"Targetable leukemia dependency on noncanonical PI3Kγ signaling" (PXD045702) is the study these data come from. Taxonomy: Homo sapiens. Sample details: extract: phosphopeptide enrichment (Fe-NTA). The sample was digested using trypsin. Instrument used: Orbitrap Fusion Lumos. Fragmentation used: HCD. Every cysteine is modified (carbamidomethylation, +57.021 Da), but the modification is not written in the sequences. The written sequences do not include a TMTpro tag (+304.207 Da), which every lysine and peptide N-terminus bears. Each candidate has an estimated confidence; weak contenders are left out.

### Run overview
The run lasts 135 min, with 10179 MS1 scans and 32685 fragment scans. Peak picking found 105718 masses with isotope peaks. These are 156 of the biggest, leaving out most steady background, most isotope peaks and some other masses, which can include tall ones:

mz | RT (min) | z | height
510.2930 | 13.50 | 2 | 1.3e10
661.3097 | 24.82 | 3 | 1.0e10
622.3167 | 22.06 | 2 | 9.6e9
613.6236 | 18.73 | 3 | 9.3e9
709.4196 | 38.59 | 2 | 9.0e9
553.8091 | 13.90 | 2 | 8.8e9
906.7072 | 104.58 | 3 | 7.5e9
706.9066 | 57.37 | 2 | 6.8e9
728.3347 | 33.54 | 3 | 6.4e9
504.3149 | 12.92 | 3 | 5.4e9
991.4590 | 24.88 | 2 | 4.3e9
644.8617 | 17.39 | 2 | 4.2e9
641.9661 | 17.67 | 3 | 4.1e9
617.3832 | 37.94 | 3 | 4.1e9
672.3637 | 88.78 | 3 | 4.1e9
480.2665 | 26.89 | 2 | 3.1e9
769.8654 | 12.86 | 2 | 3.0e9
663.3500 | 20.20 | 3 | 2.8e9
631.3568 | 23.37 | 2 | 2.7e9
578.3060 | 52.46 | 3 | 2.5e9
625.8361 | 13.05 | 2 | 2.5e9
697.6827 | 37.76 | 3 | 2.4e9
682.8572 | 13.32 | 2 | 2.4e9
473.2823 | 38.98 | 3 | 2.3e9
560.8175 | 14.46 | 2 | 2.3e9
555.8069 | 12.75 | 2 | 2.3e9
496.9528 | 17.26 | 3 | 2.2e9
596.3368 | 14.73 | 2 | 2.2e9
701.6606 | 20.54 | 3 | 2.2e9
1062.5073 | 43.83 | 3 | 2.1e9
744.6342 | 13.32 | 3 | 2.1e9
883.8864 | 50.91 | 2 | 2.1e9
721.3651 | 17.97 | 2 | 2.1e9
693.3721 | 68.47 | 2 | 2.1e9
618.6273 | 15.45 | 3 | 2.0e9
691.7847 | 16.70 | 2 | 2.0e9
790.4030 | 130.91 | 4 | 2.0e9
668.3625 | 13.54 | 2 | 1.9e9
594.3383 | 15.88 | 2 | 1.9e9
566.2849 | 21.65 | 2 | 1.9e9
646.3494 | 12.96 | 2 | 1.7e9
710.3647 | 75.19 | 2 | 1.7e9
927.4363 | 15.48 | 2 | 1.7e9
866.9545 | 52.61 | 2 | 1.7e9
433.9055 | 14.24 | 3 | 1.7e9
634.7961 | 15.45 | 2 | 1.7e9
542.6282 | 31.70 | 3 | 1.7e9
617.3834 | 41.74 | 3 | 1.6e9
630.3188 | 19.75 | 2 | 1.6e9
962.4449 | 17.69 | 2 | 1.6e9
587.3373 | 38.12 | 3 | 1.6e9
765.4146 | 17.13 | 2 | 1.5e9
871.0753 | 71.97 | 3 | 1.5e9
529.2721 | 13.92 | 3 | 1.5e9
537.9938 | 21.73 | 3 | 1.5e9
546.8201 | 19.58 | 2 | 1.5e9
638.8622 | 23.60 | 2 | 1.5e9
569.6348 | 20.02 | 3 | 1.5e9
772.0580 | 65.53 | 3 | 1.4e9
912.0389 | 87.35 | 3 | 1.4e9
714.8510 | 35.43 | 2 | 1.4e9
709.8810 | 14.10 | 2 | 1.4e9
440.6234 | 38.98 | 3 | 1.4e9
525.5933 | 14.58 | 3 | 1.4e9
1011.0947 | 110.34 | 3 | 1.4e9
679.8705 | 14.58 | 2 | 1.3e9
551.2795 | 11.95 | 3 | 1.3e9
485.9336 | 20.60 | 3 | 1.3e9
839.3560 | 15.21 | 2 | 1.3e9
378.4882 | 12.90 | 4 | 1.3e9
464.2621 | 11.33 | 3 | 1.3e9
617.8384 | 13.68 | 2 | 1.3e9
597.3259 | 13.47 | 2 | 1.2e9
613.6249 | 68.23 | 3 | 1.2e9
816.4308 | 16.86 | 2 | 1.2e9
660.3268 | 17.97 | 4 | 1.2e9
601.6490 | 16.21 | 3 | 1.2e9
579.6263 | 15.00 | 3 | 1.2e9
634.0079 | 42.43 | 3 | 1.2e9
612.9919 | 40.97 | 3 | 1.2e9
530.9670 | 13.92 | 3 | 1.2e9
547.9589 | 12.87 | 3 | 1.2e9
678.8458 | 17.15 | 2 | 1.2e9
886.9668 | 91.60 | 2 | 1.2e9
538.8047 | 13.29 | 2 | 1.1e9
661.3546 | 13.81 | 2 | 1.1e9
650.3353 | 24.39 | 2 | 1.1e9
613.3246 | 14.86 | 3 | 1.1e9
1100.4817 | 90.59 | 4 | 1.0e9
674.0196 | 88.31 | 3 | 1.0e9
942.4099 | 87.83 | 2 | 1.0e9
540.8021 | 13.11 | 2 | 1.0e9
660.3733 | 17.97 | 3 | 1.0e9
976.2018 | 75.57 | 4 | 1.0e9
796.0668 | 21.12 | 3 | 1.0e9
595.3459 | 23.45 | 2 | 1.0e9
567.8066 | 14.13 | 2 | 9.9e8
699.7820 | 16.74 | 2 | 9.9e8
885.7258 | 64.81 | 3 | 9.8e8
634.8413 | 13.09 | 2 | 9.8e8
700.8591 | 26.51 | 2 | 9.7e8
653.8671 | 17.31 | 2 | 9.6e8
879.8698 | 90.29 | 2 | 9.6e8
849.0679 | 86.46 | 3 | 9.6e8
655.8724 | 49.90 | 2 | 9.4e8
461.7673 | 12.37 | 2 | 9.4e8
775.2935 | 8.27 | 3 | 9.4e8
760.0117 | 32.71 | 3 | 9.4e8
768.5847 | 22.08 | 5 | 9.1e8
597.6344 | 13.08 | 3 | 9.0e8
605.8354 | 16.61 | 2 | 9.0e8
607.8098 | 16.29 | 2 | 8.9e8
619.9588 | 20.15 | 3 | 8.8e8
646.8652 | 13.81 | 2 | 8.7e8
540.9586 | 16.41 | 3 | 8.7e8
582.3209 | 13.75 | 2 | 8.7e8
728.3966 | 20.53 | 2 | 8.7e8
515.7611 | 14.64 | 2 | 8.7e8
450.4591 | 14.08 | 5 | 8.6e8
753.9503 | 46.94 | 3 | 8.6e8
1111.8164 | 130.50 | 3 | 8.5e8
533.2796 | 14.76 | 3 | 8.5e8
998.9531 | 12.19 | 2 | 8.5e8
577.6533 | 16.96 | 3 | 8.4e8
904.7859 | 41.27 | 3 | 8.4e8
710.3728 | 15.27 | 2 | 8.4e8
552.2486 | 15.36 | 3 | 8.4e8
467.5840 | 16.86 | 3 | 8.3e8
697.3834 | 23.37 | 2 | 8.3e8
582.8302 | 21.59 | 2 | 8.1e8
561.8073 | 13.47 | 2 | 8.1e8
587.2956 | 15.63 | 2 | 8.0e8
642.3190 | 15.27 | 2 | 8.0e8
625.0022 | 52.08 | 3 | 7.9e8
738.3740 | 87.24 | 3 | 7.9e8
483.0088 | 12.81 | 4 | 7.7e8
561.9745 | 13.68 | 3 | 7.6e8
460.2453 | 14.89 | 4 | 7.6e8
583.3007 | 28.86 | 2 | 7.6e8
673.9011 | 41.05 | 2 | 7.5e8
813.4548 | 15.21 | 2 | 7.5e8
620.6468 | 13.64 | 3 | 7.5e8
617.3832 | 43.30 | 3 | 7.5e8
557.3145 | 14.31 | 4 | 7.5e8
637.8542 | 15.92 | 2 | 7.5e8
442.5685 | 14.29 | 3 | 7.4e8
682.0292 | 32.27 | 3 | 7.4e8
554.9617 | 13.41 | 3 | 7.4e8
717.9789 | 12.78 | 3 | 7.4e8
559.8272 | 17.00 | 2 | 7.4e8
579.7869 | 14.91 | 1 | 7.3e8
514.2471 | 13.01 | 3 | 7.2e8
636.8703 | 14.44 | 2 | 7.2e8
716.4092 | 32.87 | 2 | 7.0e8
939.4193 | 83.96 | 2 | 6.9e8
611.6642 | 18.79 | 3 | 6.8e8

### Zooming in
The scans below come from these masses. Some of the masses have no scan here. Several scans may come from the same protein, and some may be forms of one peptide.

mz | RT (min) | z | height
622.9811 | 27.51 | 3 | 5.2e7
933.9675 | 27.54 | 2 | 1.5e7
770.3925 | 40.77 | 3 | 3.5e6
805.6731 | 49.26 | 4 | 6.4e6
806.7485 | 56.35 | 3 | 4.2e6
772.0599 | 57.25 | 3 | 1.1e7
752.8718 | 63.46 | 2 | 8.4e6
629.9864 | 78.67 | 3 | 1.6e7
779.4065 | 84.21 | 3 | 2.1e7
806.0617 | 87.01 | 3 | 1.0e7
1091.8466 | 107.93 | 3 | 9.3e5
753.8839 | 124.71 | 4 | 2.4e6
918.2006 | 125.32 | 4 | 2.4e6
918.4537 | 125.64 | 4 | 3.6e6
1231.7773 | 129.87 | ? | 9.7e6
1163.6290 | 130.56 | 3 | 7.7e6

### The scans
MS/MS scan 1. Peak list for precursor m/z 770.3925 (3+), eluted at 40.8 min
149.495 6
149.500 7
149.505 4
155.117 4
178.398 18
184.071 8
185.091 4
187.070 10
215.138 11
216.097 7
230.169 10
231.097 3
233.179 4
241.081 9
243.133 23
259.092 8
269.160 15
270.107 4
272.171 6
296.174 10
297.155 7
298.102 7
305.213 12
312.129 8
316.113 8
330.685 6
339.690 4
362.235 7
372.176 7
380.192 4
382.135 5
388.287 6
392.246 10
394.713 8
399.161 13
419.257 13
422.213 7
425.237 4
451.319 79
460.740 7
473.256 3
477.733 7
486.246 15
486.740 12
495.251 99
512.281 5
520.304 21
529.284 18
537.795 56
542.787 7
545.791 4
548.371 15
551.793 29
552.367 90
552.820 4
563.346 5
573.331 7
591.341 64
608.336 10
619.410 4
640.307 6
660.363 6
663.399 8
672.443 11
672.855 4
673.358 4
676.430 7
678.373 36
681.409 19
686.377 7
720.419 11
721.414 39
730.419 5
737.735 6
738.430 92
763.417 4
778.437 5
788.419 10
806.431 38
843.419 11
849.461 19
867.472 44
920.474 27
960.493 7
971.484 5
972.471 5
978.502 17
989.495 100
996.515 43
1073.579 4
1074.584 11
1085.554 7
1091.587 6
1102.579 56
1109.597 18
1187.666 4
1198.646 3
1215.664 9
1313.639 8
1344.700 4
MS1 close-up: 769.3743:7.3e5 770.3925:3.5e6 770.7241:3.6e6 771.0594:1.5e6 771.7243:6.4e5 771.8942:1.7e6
Candidate peptides:
1. NTASQNS[+79.9663]ILEEGETK: firm, 99%
Source protein: Disks large-associated protein 5 (DLGAP5, Q15398)
Peak annotations: 989.495 [b7-H3PO4]; 738.430 [y4]; 552.367 [y2]; 451.319 [y1]; 591.341 [b3]; 1102.579 [b8-H3PO4]; 867.472 [y5]; 996.515 [y6]; 806.431 [b5]; 678.373 [b4]; 920.474 [b6]; 243.133 [internal-LE]; 520.304 [b2]; 681.409 [y3]; 849.461 [y5-H2O]; 1109.597 [y7]; 978.502 [y6-H2O]; 419.257 [b1]; 305.213 [whole tag]; 720.419 [y4-H2O]; 215.138 [internal-LE-CO]; 187.070 [internal-EG]; 788.419 [b5-H2O]; 241.081 [internal-EE-H2O]; 1215.664 [b9-H3PO4]; 316.113 [internal-EEG]; 259.092 [internal-EE]; 663.399 [y3-H2O]; 1313.639 [b9]; 298.102 [internal-EEG-H2O]; 573.331 [b3-H2O]; 372.176 [internal-LEE]; 216.097 [internal-SQ]; 660.363 [b4-H2O]; 737.735 [prec-H3PO4^3]; 1091.587 [y7-H2O]; 778.437 [a5]; 563.346 [a3]; 425.237 [y5-H2O^2]; 1344.700 [b10-H3PO4]; 231.097 [internal-ET]

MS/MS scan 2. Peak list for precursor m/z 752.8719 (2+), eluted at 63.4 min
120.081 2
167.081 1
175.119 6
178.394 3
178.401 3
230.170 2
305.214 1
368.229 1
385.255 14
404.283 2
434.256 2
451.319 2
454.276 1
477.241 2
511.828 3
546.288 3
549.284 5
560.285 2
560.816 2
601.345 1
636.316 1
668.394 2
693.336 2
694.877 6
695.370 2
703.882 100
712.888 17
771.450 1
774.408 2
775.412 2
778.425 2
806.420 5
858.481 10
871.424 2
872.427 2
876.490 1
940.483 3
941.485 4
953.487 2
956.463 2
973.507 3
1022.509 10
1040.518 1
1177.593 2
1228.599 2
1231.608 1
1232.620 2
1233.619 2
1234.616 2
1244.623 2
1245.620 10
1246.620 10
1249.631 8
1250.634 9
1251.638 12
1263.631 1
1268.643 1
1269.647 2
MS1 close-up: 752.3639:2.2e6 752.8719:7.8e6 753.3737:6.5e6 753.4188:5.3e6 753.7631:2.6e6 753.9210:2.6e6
Candidate peptides:
1. EDSGLFS[+79.9663]PIR: firm, 99%
Source protein: A-kinase anchor protein 11 (AKAP11, Q9UKA4)
Peak annotations: 703.882 [prec-H3PO4^2]; 385.255 [y3]; 1022.509 [b7-H3PO4]; 858.481 [y8-H3PO4]; 175.119 [y1]; 549.284 [b2]; 806.420 [b5]; 973.507 [y9-H3PO4]; 693.336 [b4]; 953.487 [b6]; 120.081 [imm(F)]; 434.256 [b1]; 956.463 [y8]; 778.425 [a5]; 454.276 [y4-H3PO4]; 601.345 [y5-H3PO4]; 305.214 [whole tag]; 368.229 [y3-NH3]; 771.450 [y7-H3PO4]; 636.316 [b3]

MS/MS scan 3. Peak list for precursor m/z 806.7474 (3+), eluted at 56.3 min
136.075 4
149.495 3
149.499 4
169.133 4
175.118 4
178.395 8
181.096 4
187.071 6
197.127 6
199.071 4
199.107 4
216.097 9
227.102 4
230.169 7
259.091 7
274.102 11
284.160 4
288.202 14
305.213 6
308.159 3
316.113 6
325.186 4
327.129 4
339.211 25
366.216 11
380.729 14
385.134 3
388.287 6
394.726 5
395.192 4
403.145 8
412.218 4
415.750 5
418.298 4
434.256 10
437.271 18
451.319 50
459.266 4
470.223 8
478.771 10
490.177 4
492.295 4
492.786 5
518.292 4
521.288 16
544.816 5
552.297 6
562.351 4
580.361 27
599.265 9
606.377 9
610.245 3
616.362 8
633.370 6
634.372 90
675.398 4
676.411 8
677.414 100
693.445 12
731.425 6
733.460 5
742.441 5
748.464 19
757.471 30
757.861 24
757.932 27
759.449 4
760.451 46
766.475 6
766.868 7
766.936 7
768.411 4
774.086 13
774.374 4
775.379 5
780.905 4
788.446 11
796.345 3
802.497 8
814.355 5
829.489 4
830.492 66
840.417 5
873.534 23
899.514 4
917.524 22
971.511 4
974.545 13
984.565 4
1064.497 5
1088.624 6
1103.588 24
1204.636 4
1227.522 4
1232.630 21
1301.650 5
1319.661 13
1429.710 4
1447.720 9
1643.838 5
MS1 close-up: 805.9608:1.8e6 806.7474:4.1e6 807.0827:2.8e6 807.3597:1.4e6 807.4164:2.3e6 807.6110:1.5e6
Candidate peptides:
1. ESLPVSGEESQLT[+79.9663]PEK: firm, 99%
Source protein: A-kinase anchor protein 11 (AKAP11, Q9UKA4)
Peak annotations: 677.414 [y3]; 634.372 [b3]; 830.492 [b5]; 451.319 [y1]; 760.451 [y4-H3PO4]; 580.361 [y2]; 339.211 [y3^2]; 1103.588 [b8]; 873.534 [y5-H3PO4]; 917.524 [b6]; 1232.630 [b9]; 437.271 [y5-H3PO4^2]; 521.288 [b2]; 380.729 [y4-H3PO4^2]; 774.086 [prec-H3PO4^3]; 974.545 [b7]; 1319.661 [b10]; 274.102 [internal-SGE]; 434.256 [b1]; 606.377 [a3]; 1447.720 [b11]; 599.265 [internal-PVSGEE]; 216.097 [internal-SQ]; 470.223 [internal-PVSGE]; 403.145 [internal-SGEE]; 802.497 [a5]; 616.362 [b3-H2O]; 259.091 [internal-EE]; 731.425 [b4]; 305.213 [whole tag]; 1088.624 [y7-H3PO4]; 197.127 [internal-PV]; 187.071 [internal-GE]; 316.113 [internal-GEE]; 544.816 [y7-H3PO4^2]; 1301.650 [b10-H2O]; 1643.838 [b13-H3PO4]; 840.417 [y4-H2O]; 1204.636 [a9]; 1429.710 [b11-H2O]; 169.133 [internal-PV-CO]; 971.511 [y5]; 562.351 [y2-H2O]; 899.514 [b6-H2O]; 284.160 [internal-PVS]; 227.102 [internal-PE]; 199.107 [internal-PE-CO]

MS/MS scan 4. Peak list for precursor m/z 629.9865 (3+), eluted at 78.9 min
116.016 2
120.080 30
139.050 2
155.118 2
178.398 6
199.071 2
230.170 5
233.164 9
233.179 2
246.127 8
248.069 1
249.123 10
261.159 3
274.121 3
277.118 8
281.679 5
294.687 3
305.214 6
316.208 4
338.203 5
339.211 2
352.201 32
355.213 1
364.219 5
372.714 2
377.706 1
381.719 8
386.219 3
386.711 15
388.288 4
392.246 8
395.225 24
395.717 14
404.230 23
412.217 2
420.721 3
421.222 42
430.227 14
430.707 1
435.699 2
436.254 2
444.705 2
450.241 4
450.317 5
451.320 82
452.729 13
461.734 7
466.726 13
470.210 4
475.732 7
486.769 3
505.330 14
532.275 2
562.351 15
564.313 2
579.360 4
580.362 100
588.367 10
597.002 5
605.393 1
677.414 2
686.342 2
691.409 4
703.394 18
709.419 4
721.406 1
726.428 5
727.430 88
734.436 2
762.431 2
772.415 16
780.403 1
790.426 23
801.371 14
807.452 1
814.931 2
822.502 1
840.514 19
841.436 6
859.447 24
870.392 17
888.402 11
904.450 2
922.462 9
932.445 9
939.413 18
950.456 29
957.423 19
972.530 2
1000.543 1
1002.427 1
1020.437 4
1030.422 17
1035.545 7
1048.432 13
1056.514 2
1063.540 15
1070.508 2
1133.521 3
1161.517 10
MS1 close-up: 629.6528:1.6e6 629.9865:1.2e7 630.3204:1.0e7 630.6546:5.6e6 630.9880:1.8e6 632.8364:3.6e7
Candidate peptides:
1. SLT[+79.9663]DSCLFEK: firm, 99%
Source protein: A-kinase anchor protein 11 (AKAP11, Q9UKA4)
Peak annotations: 580.362 [y2]; 727.430 [y3]; 451.320 [y1]; 120.080 [imm(F)]; 950.456 [b6-H3PO4]; 790.426 [b5-H3PO4]; 840.514 [y4]; 703.394 [b4-H3PO4]; 870.392 [b5-H2O]; 1030.422 [b6-H2O]; 562.351 [y2-H2O]; 1063.540 [b7-H3PO4]; 801.371 [b4]; 505.330 [b2]; 1048.432 [b6]; 888.402 [b5]; 1161.517 [b7]; 588.367 [b3-H3PO4]; 249.123 [internal-FE-CO]; 233.164 [internal-LF-CO]; 277.118 [internal-FE]; 246.127 [internal-CL-CO]; 392.246 [b1]; 305.214 [whole tag]; 364.219 [y3^2]; 281.679 [y2-H2O^2]; 709.419 [y3-H2O]; 1020.437 [a6]; 261.159 [internal-LF]; 1133.521 [a7]; 274.121 [internal-CL]; 686.342 [b3]; 355.213 [y3-H2O^2]; 822.502 [y4-H2O]; 248.069 [internal-SC]; 1000.543 [y5]

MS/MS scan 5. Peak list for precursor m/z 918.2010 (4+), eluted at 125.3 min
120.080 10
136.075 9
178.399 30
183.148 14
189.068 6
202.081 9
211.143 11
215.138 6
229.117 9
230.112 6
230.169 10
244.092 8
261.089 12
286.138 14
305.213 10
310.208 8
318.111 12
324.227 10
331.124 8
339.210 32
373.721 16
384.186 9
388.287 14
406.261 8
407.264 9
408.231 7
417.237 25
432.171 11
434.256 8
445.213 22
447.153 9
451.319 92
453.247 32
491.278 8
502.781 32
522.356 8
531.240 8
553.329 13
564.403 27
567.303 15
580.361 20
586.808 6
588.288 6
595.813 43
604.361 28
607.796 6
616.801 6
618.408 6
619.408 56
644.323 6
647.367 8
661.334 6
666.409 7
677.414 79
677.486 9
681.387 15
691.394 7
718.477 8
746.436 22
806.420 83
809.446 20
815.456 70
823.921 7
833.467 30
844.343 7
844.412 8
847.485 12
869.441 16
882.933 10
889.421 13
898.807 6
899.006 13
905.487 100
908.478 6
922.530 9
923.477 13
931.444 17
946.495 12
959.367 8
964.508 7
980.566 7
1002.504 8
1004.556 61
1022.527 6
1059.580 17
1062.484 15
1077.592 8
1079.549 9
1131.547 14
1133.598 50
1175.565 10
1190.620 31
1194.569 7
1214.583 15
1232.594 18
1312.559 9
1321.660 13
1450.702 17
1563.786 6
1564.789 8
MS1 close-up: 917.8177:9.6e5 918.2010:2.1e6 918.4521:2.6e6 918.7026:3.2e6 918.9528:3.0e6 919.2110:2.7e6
Candidate peptides:
1. EGISDVVEGMELNSSITSQDVLMSS[+79.9663]PEK: firm, 99%
Source protein: Disks large-associated protein 5 (DLGAP5, Q15398)
Peak annotations: 905.487 [b6]; 451.319 [y1]; 806.420 [b5]; 677.414 [y3]; 1004.556 [b7]; 1133.598 [b8]; 339.210 [y3^2]; 1190.620 [b9]; 833.467 [y5-H3PO4]; 604.361 [b3]; 417.237 [y5-H3PO4^2]; 746.436 [y4-H3PO4]; 580.361 [y2]; 1450.702 [b11]; 931.444 [y5]; 373.721 [y4-H3PO4^2]; 1062.484 [y6]; 286.138 [internal-VEG]; 1321.660 [b10]; 261.089 [internal-ME]; 318.111 [internal-EGM]; 432.171 [internal-TSQD]; 1175.565 [y7]; 305.213 [whole tag]; 229.117 [internal-VE]; 447.153 [internal-EGME]; 202.081 [internal-NS]; 1077.592 [y7-H3PO4]; 406.261 [a1]; 844.412 [y4]; 1564.789 [b12 isotope]; 331.124 [internal-SQD]; 491.278 [b2]; 244.092 [internal-QD]; 434.256 [b1]; 691.394 [b4]; 964.508 [y6-H3PO4]; 1563.786 [b12]; 189.068 [internal-GM]; 588.288 [y7^2]; 215.138 [internal-IT]

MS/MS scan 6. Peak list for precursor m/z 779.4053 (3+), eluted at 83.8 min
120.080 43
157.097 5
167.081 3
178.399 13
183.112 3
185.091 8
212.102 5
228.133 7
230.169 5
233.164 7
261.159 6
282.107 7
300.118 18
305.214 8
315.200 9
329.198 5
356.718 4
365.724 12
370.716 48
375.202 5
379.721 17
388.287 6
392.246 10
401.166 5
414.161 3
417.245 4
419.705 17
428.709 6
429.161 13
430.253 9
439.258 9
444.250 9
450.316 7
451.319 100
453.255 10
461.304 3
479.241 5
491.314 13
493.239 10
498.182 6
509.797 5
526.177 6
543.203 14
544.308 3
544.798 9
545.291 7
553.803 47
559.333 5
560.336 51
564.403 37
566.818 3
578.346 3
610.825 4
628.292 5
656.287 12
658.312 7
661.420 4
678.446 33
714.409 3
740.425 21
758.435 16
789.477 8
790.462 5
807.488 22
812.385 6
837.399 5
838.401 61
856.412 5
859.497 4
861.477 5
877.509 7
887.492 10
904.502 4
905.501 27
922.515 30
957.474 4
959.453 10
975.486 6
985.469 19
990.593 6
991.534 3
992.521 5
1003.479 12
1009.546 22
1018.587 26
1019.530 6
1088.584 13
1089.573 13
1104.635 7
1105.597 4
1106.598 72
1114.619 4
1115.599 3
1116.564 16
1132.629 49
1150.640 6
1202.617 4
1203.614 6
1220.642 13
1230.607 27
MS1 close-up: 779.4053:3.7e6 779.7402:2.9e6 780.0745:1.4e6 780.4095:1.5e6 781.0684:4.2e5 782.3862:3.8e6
Candidate peptides:
1. SVS[+79.9663]PTFLNPSDENLK: firm, 99%
Source protein: A-kinase anchor protein 11 (AKAP11, Q9UKA4)
Peak annotations: 451.319 [y1]; 1106.598 [y7]; 838.401 [b5-H2O]; 560.336 [b3-H3PO4]; 1132.629 [b8-H3PO4]; 553.803 [y7^2]; 120.080 [imm(F)]; 564.403 [y2]; 678.446 [y3]; 922.515 [y5]; 1230.607 [b8]; 905.501 [b6-H3PO4]; 1018.587 [b7-H3PO4]; 1009.546 [y6]; 807.488 [y4]; 985.469 [b6-H2O]; 300.118 [internal-PSD]; 758.435 [b5-H3PO4]; 1116.564 [b7]; 543.203 [internal-PSDEN]; 429.161 [internal-PSDE]; 1088.584 [y7-H2O]; 1089.573 [y7-NH3]; 1220.642 [y8]; 491.314 [b2]; 656.287 [internal-PSDENL]; 1003.479 [b6]; 392.246 [b1]; 544.798 [y7-H2O^2]; 789.477 [y4-H2O]; 305.214 [whole tag]; 185.091 [internal-PS]; 658.312 [b3]; 282.107 [internal-PSD-H2O]; 545.291 [y7-NH3^2]; 228.133 [internal-LN]; 233.164 [internal-FL-CO]; 1203.614 [y8-NH3]; 975.486 [a6]; 261.159 [internal-FL]; 856.412 [b5]; 157.097 [internal-PS-CO]; 790.462 [y4-NH3]; 212.102 [internal-NP]; 992.521 [y6-NH3]; 375.202 [internal-FLN]; 1202.617 [a8]; 661.420 [y3-NH3]; 904.502 [y5-H2O]; 610.825 [y8^2]; 991.534 [y6-H2O]; 414.161 [internal-NPSD]; 167.081 [internal-PS-H2O]

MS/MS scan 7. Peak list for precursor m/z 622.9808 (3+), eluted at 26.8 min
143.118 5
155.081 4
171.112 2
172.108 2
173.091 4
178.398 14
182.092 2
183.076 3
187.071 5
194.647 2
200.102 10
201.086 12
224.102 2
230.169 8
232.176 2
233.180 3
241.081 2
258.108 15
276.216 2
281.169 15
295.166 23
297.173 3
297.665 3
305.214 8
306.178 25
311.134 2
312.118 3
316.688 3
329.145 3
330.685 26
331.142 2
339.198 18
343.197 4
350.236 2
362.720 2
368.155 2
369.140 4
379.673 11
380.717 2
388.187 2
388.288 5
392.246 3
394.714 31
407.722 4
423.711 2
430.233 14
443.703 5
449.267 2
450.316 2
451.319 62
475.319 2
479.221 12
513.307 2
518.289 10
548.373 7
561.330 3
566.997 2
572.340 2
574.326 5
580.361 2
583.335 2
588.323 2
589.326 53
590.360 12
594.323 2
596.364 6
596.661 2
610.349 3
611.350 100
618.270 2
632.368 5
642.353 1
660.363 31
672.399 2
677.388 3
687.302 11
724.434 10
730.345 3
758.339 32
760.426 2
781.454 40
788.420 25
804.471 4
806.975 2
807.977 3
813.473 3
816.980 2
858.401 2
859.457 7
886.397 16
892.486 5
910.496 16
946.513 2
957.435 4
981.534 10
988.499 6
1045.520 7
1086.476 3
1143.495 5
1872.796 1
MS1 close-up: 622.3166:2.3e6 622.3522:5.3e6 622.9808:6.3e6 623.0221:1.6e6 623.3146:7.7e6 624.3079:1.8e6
Candidate peptides:
1. SGS[+79.9663]AAQAEGLCK: firm, 99%
Source protein: Dol-P-Man:Man(5)GlcNAc(2)-PP-Dol alpha-1,3-mannosyltransferase (ALG3, Q92685)
Peak annotations: 611.350 [y2]; 451.319 [y1]; 589.326 [b4-H3PO4]; 781.454 [y4]; 758.339 [b5]; 660.363 [b5-H3PO4]; 306.178 [y2^2]; 788.420 [b6-H3PO4]; 886.397 [b6]; 910.496 [y5]; 258.108 [internal-AEG]; 201.086 [internal-AE]; 687.302 [b4]; 724.434 [y3]; 518.289 [b3-H3PO4]; 200.102 [internal-AQ]; 981.534 [y6]; 305.214 [whole tag]; 1045.520 [b9-H3PO4]; 859.457 [b7-H3PO4]; 988.499 [b8-H3PO4]; 143.118 [internal-GL-CO]; 1143.495 [b9]; 187.071 [internal-EG]; 892.486 [y5-H2O]; 957.435 [b7]; 173.091 [internal-AE-CO]; 730.345 [a5]; 297.665 [y2-NH3^2]; 392.246 [b1]; 183.076 [internal-AE-H2O]; 1086.476 [b8]; 329.145 [internal-QAE]; 172.108 [internal-AQ-CO]; 594.323 [y2-NH3]; 858.401 [a6]; 362.720 [y3^2]; 311.134 [internal-QAE-H2O]; 449.267 [b2]; 331.142 [internal-GLC]; 171.112 [internal-GL]

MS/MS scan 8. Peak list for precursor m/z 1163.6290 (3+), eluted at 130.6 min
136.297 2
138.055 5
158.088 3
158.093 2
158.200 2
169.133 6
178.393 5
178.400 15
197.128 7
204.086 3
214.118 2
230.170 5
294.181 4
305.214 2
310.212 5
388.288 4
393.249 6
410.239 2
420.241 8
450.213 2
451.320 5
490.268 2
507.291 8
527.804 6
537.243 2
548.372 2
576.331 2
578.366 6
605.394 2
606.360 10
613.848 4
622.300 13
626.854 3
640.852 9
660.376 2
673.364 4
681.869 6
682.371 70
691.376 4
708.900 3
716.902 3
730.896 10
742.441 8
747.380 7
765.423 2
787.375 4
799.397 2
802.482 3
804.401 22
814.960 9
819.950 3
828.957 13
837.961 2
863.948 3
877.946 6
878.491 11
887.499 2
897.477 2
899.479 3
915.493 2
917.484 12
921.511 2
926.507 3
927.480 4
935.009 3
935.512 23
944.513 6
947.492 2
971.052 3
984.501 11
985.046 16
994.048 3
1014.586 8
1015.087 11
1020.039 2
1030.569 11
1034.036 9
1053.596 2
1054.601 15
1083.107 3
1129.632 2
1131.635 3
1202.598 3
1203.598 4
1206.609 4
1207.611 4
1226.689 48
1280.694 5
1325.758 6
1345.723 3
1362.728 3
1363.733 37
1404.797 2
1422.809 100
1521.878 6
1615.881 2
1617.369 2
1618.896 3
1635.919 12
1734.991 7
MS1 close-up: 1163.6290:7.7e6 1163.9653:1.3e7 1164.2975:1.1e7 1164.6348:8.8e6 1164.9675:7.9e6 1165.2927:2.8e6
Candidate peptides:
1. DSDKPET[+79.9663]PPVVNVPVPVLIGPISGMSR: firm, 99%
Source protein: Protein MON2 homolog (MON2, Q7Z3U7)
Peak annotations: 1422.809 [y14]; 682.371 [b7-H3PO4^2]; 1226.689 [y12]; 1363.733 [b7-H3PO4]; 935.512 [b12-H3PO4^2]; 804.401 [y8]; 985.046 [b13-H3PO4^2]; 1054.601 [b4]; 828.957 [b10-H3PO4^2]; 622.300 [b3]; 1635.919 [y16]; 917.484 [y9]; 878.491 [b11-H3PO4^2]; 1030.569 [y10]; 984.501 [b12^2]; 1015.087 [y20^2 isotope]; 730.896 [b8-H3PO4^2]; 606.360 [internal-PPVVNV]; 640.852 [b6^2]; 1034.036 [b13^2]; 420.241 [b1]; 507.291 [internal-PPVVN]; 1014.586 [y20^2]; 1734.991 [y17]; 747.380 [y7]; 197.128 [internal-PV]; 877.946 [b10^2]; 527.804 [b4^2]; 169.133 [internal-PV-CO]; 1325.758 [y13]; 393.249 [internal-PPVV]; 1521.878 [y15]; 310.212 [internal-PVL]; 1280.694 [b6]; 613.848 [y12^2]; 294.181 [internal-PPV]; 787.375 [y8-NH3]; 927.480 [b11^2]; 1131.635 [b16-H3PO4^2]; 1618.896 [y16-NH3]; 1083.107 [b15-H3PO4^2]; 899.479 [y9-H2O]; 1129.632 [y11]; 1404.797 [y14-H2O]; 214.118 [internal-VN]; 410.239 [internal-PVVN]; 305.214 [whole tag]; 576.331 [b5^2]; 450.213 [y4]; 158.093 [y1-NH3]; 537.243 [y5]

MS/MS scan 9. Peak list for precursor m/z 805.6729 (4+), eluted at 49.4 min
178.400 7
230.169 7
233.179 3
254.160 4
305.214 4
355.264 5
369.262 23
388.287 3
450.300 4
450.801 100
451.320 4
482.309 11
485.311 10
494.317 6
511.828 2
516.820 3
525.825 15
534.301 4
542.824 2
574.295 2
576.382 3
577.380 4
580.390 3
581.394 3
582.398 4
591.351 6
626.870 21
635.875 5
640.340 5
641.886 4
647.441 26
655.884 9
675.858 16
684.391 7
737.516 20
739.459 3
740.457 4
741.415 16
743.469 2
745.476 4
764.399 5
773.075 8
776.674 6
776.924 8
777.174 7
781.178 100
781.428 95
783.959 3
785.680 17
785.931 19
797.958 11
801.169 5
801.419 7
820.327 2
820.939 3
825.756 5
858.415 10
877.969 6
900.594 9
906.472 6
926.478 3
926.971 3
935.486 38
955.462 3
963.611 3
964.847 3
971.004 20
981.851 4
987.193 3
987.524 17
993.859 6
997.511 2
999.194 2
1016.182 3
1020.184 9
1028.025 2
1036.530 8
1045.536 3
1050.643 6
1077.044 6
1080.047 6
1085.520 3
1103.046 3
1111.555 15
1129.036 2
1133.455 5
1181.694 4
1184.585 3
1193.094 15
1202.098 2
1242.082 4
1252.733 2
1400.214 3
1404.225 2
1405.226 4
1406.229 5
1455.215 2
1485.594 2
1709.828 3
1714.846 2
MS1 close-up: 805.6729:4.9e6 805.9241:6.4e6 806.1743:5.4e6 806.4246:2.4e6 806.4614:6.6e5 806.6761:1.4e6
Candidate peptides:
1. KPESPYGNLCDAPDS[+79.9663]PRPVK: firm, 99%
Source protein: A-kinase anchor protein 11 (AKAP11, Q9UKA4)
Peak annotations: 781.178 [prec-H3PO4^4]; 450.801 [y5^2]; 781.428 [prec-H3PO4^4 isotope]; 935.486 [b11^2]; 647.441 [y3]; 369.262 [b1^2]; 626.870 [y9-H3PO4^2]; 737.516 [b1]; 971.004 [b12^2]; 741.415 [b8^2]; 675.858 [y9^2]; 1111.555 [b15-H3PO4^2]; 525.825 [b4^2]; 1193.094 [y19-H3PO4^2]; 797.958 [b9^2]; 482.309 [b3^2]; 485.311 [y6-H3PO4^2]; 858.415 [b17^3]; 900.594 [y5]; 655.884 [b6^2]; 1036.530 [y16-H3PO4^2]; 801.419 [prec-NH3^4]; 684.391 [b7^2]; 906.472 [y14-H3PO4^2]; 1080.047 [y17-H3PO4^2]; 877.969 [b10^2]; 591.351 [y8-H3PO4^2]; 1077.044 [b14^2]; 1050.643 [b4]; 801.169 [prec-H2O^4]; 764.399 [y11-H3PO4^2]; 640.340 [y8^2]; 305.214 [whole tag]; 1242.082 [y19^2]; 254.160 [internal-PR]; 534.301 [y6^2]; 1181.694 [y8-H3PO4]; 451.320 [y1]; 926.971 [b11-NH3^2]; 963.611 [b3]; 1085.520 [y16^2]; 516.820 [b4-H2O^2]; 955.462 [y14^2]; 926.478 [b11-H2O^2]; 820.939 [y12-H3PO4^2]; 1252.733 [y9-H3PO4]; 1129.036 [y17^2]; 542.824 [y7-H3PO4^2]

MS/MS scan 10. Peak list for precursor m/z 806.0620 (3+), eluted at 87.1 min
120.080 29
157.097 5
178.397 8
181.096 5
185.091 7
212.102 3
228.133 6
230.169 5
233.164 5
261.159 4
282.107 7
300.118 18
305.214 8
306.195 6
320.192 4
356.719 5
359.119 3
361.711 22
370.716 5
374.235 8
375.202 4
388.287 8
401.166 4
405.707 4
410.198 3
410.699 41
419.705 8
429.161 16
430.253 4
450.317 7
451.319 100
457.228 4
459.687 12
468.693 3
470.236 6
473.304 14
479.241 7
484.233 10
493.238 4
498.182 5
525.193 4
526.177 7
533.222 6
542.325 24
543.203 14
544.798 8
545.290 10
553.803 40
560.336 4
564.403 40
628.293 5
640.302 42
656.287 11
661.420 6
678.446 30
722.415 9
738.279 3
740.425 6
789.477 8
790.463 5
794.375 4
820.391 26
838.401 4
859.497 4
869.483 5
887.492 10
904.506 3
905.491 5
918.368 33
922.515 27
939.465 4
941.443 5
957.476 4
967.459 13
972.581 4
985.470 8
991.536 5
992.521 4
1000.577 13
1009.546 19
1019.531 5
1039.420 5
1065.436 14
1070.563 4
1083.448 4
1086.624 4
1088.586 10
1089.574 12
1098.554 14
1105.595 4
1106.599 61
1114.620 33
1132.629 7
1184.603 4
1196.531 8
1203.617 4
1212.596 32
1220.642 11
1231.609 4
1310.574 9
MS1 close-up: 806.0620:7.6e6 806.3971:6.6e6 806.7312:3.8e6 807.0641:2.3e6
Against scan 6, this peptide measures about 79.97 Da heavier. Shared peaks include that scan's y1, y2, y3, y5, y6, y7, y7^2 and y8. Shifted by that mass: that scan's b3 to 738.279, b6 to 1083.448, b7 to 1196.531, b8 to 1310.574.
Candidate peptides:
1. S[+79.9663]VS[+79.9663]PTFLNPSDENLK: firm, 99%
Source protein: A-kinase anchor protein 11 (AKAP11, Q9UKA4)
Peak annotations: 451.319 [y1]; 1106.599 [y7]; 640.302 [b3-H3PO4]; 564.403 [y2]; 553.803 [y7^2]; 918.368 [b5-H2O]; 1212.596 [b8-H3PO4]; 678.446 [y3]; 120.080 [imm(F)]; 922.515 [y5]; 1009.546 [y6]; 300.118 [internal-PSD]; 429.161 [internal-PSDE]; 473.304 [b2-H3PO4]; 1065.436 [b6-H2O]; 543.203 [internal-PSDEN]; 1098.554 [b7-H3PO4]; 1089.574 [y7-NH3]; 1220.642 [y8]; 656.287 [internal-PSDENL]; 1088.586 [y7-H2O]; 545.290 [y7-NH3^2]; 1310.574 [b8]; 305.214 [whole tag]; 789.477 [y4-H2O]; 1196.531 [b7]; 544.798 [y7-H2O^2]; 985.470 [b6-H3PO4]; 282.107 [internal-PSD-H2O]; 185.091 [internal-PS]; 661.420 [y3-NH3]; 228.133 [internal-LN]; 790.463 [y4-NH3]; 991.536 [y6-H2O]; 157.097 [internal-PS-CO]; 233.164 [internal-FL-CO]; 905.491 [y5-NH3]; 838.401 [b5-H3PO4]; 992.521 [y6-NH3]; 1203.617 [y8-NH3]; 375.202 [internal-FLN]; 1083.448 [b6]; 261.159 [internal-FL]; 738.279 [b3]; 359.119 [internal-DEN]; 212.102 [internal-NP]; 904.506 [y5-H2O]

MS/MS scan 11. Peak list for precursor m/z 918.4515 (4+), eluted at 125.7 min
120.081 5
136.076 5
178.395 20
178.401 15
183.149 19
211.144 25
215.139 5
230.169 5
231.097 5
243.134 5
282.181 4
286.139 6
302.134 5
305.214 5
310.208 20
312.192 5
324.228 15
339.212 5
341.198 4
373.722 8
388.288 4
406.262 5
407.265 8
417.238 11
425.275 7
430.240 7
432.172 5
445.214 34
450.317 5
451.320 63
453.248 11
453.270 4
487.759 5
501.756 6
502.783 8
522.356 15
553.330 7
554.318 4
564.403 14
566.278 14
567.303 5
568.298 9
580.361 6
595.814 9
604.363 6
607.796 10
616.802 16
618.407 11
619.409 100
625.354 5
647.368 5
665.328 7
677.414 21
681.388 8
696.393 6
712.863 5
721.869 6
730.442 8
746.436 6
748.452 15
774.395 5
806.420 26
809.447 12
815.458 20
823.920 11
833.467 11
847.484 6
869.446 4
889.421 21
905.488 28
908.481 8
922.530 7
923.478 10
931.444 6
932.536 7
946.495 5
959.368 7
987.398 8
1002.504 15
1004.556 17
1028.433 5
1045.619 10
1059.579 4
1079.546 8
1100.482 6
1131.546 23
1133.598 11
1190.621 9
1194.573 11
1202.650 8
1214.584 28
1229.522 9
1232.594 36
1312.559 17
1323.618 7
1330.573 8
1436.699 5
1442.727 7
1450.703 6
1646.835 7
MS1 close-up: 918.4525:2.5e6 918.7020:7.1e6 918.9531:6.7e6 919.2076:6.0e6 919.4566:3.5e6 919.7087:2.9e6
Candidate peptides:
1. EGISDVVEGMELNSSITSQDVLMSS[+79.9663]PEK picked at isotope +1: good, 85%
2. something unlisted: speculative, 15%
Source protein: Disks large-associated protein 5 (DLGAP5, Q15398)
Peak annotations: 451.320 [y1]; 905.488 [b6]; 806.420 [b5]; 677.414 [y3]; 1004.556 [b7]; 1133.598 [b8]; 833.467 [y5-H3PO4]; 417.238 [y5-H3PO4^2]; 1190.621 [b9]; 373.722 [y4-H3PO4^2]; 604.363 [b3]; 931.444 [y5]; 1450.703 [b11]; 746.436 [y4-H3PO4]; 286.139 [internal-VEG]; 580.361 [y2]; 406.262 [a1]; 305.214 [whole tag]; 339.212 [y3^2]; 302.134 [internal-SDV]; 432.172 [internal-TSQD]

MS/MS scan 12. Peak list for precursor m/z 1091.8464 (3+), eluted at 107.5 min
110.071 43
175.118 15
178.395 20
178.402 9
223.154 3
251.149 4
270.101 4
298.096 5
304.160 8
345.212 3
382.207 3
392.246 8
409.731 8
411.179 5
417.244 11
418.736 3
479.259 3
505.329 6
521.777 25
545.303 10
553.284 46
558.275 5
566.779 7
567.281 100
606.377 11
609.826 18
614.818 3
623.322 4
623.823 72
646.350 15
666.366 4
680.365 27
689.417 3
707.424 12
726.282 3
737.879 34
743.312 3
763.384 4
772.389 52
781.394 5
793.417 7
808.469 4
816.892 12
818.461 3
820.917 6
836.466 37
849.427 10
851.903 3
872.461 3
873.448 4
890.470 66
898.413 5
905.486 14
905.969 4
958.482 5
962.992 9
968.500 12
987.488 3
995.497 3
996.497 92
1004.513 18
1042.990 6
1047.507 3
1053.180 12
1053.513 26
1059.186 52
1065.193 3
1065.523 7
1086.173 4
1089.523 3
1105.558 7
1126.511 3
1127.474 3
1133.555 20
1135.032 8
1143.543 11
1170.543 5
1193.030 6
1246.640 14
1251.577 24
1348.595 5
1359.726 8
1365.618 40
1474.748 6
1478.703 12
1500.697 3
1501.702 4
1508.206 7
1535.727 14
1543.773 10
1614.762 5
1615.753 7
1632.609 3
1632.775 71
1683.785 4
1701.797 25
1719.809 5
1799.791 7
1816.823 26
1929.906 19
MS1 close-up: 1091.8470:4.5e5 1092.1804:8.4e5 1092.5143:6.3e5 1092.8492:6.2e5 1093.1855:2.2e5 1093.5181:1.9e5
Candidate peptides:
1. SLTTECHLLDS[+79.9663]PGLNCSNPFTQLER: firm, 99%
Source protein: Disks large-associated protein 5 (DLGAP5, Q15398)
Peak annotations: 567.281 [b7^2]; 996.497 [b6]; 623.823 [b8^2]; 1632.775 [y14]; 890.470 [y7]; 772.389 [b11-H3PO4^2]; 1059.186 [prec-H3PO4^3]; 110.071 [imm(H)]; 1365.618 [y11]; 836.466 [b5]; 737.879 [b10^2]; 680.365 [b9^2]; 1816.823 [y16-H3PO4]; 1701.797 [y15-H3PO4]; 1251.577 [y10]; 1133.555 [b7]; 1929.906 [y17-H3PO4]; 1004.513 [y8]; 646.350 [y5]; 175.118 [y1]; 1535.727 [y13]; 1246.640 [b8]; 968.500 [a6]; 707.424 [b4]; 816.892 [y14^2]; 1478.703 [y12]; 606.377 [b3]; 1143.543 [b18-H3PO4^2]; 417.244 [y3]; 545.303 [y4]; 1543.773 [b11-H3PO4]; 849.427 [b13-H3PO4^2]; 962.992 [b15-H3PO4^2]; 304.160 [y2]; 392.246 [b1]; 1359.726 [b9]; 793.417 [y6]; 1615.753 [y14-NH3]; 1105.558 [a7]; 820.917 [b12-H3PO4^2]; 505.329 [b2]; 1474.748 [b10]; 298.096 [internal-CH]; 1348.595 [y11-NH3]; 558.275 [b7-H2O^2]; 898.413 [b13^2]; 1170.543 [y20-H3PO4^2]; 1614.762 [y14-H2O]; 411.179 [internal-CHL]; 905.969 [b14-H3PO4^2]; 1086.173 [prec-NH3^3]; 251.149 [internal-HL]; 808.469 [a5]; 873.448 [y7-NH3]; 270.101 [internal-CH-CO]; 382.207 [internal-PGLN]; 689.417 [b4-H2O]; 987.488 [y8-NH3]; 872.461 [y7-H2O]; 614.818 [b8-H2O^2]; 818.461 [b5-H2O]; 1126.511 [b17-H2O^2]; 223.154 [internal-HL-CO]; 479.259 [internal-HLLD]

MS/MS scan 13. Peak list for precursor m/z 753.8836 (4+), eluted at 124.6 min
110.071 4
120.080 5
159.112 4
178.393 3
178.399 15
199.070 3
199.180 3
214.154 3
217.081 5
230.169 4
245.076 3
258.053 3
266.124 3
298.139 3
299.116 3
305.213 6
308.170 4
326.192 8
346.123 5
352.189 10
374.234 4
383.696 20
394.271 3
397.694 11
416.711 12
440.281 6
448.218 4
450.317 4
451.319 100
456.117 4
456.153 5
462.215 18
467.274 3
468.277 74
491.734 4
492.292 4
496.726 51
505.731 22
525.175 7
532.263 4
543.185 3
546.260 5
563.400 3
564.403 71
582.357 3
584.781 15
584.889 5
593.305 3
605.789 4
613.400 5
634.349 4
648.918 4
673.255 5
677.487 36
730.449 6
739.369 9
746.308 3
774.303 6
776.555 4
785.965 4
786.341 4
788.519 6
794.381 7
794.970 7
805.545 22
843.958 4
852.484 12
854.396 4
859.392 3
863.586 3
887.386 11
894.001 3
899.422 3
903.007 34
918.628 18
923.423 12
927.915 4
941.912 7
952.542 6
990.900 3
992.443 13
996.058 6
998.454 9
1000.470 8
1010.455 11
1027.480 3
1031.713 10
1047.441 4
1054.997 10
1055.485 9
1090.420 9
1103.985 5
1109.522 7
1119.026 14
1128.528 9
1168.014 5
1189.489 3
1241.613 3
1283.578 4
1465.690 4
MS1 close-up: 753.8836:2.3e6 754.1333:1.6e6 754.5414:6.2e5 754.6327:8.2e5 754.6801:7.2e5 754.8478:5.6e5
Candidate peptides:
1. YPS[+79.9663]CESVTDEYAGHLIQILK picked at isotope +1: firm, 99%
Source protein: A-kinase anchor protein 11 (AKAP11, Q9UKA4)
Peak annotations: 451.319 [y1]; 468.277 [b1]; 564.403 [y2]; 677.487 [y3]; 903.007 [y13^2]; 805.545 [y4]; 918.628 [y5]; 1119.026 [b17-H3PO4^2]; 852.484 [y12^2]; 923.423 [b5-H3PO4]; 1010.455 [b6-H3PO4]; 1054.997 [b16-H3PO4^2]; 1031.713 [y6]; 1090.420 [b6-H2O]; 998.454 [b15-H3PO4^2]; 941.912 [b14-H3PO4^2]; 794.970 [y11^2]; 794.381 [b4-H3PO4]; 1109.522 [b7-H3PO4]; 788.519 [y4-NH3]; 996.058 [y15^2]; 305.213 [whole tag]; 952.542 [y14^2]; 440.281 [a1]; 730.449 [y10^2]; 1103.985 [b16^2]; 1168.014 [b17^2]; 613.400 [y8^2]; 346.123 [internal-TDE]; 584.889 [y7^2]; 217.081 [internal-ES]; 785.965 [y11-H2O^2]; 634.349 [b3-H3PO4]; 110.071 [imm(H)]; 308.170 [internal-GHL]; 492.292 [internal-HLIQ]; 648.918 [y9^2]; 1047.441 [b15^2]; 990.900 [b14^2]; 894.001 [y13-H2O^2]; 199.070 [internal-ES-H2O]; 266.124 [internal-AGH]; 245.076 [internal-DE]; 1189.489 [b7-H2O]

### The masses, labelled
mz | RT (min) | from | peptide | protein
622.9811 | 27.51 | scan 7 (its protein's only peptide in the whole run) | SGS[+79.9663]AAQAEGLCK | ALG3 (rests on one peptide)
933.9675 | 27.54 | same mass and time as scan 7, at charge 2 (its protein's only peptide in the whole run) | SGS[+79.9663]AAQAEGLCK | ALG3 (rests on one peptide)
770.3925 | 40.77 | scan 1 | NTASQNS[+79.9663]ILEEGETK | DLGAP5
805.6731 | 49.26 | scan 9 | KPESPYGNLCDAPDS[+79.9663]PRPVK | AKAP11
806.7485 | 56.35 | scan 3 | ESLPVSGEESQLT[+79.9663]PEK | AKAP11
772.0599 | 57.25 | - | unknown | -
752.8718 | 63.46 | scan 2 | EDSGLFS[+79.9663]PIR | AKAP11
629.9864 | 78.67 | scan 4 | SLT[+79.9663]DSCLFEK | AKAP11
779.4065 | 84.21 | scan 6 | SVS[+79.9663]PTFLNPSDENLK | AKAP11
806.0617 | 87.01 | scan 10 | S[+79.9663]VS[+79.9663]PTFLNPSDENLK | AKAP11
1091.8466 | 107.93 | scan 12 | SLTTECHLLDS[+79.9663]PGLNCSNPFTQLER | DLGAP5
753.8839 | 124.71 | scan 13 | YPS[+79.9663]CESVTDEYAGHLIQILK picked at isotope +1 | AKAP11
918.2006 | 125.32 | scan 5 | EGISDVVEGMELNSSITSQDVLMSS[+79.9663]PEK | DLGAP5
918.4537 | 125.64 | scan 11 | EGISDVVEGMELNSSITSQDVLMSS[+79.9663]PEK picked at isotope +1 | DLGAP5
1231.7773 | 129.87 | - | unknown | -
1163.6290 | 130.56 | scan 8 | DSDKPET[+79.9663]PPVVNVPVPVLIGPISGMSR | MON2

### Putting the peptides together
- Scans 1, 5, 11 and 12: 3 peptides of Disks large-associated protein 5 (DLGAP5, Q15398). These scans cover residues 743-785 and 796-820 of its 846 residues.
- Scans 2, 3, 4, 6, 9, 10 and 13: 6 peptides of A-kinase anchor protein 11 (AKAP11, Q9UKA4). These scans cover residues 419-438, 442-451, 969-984, 1240-1254, 1335-1354 and 1483-1492 of its 1901 residues.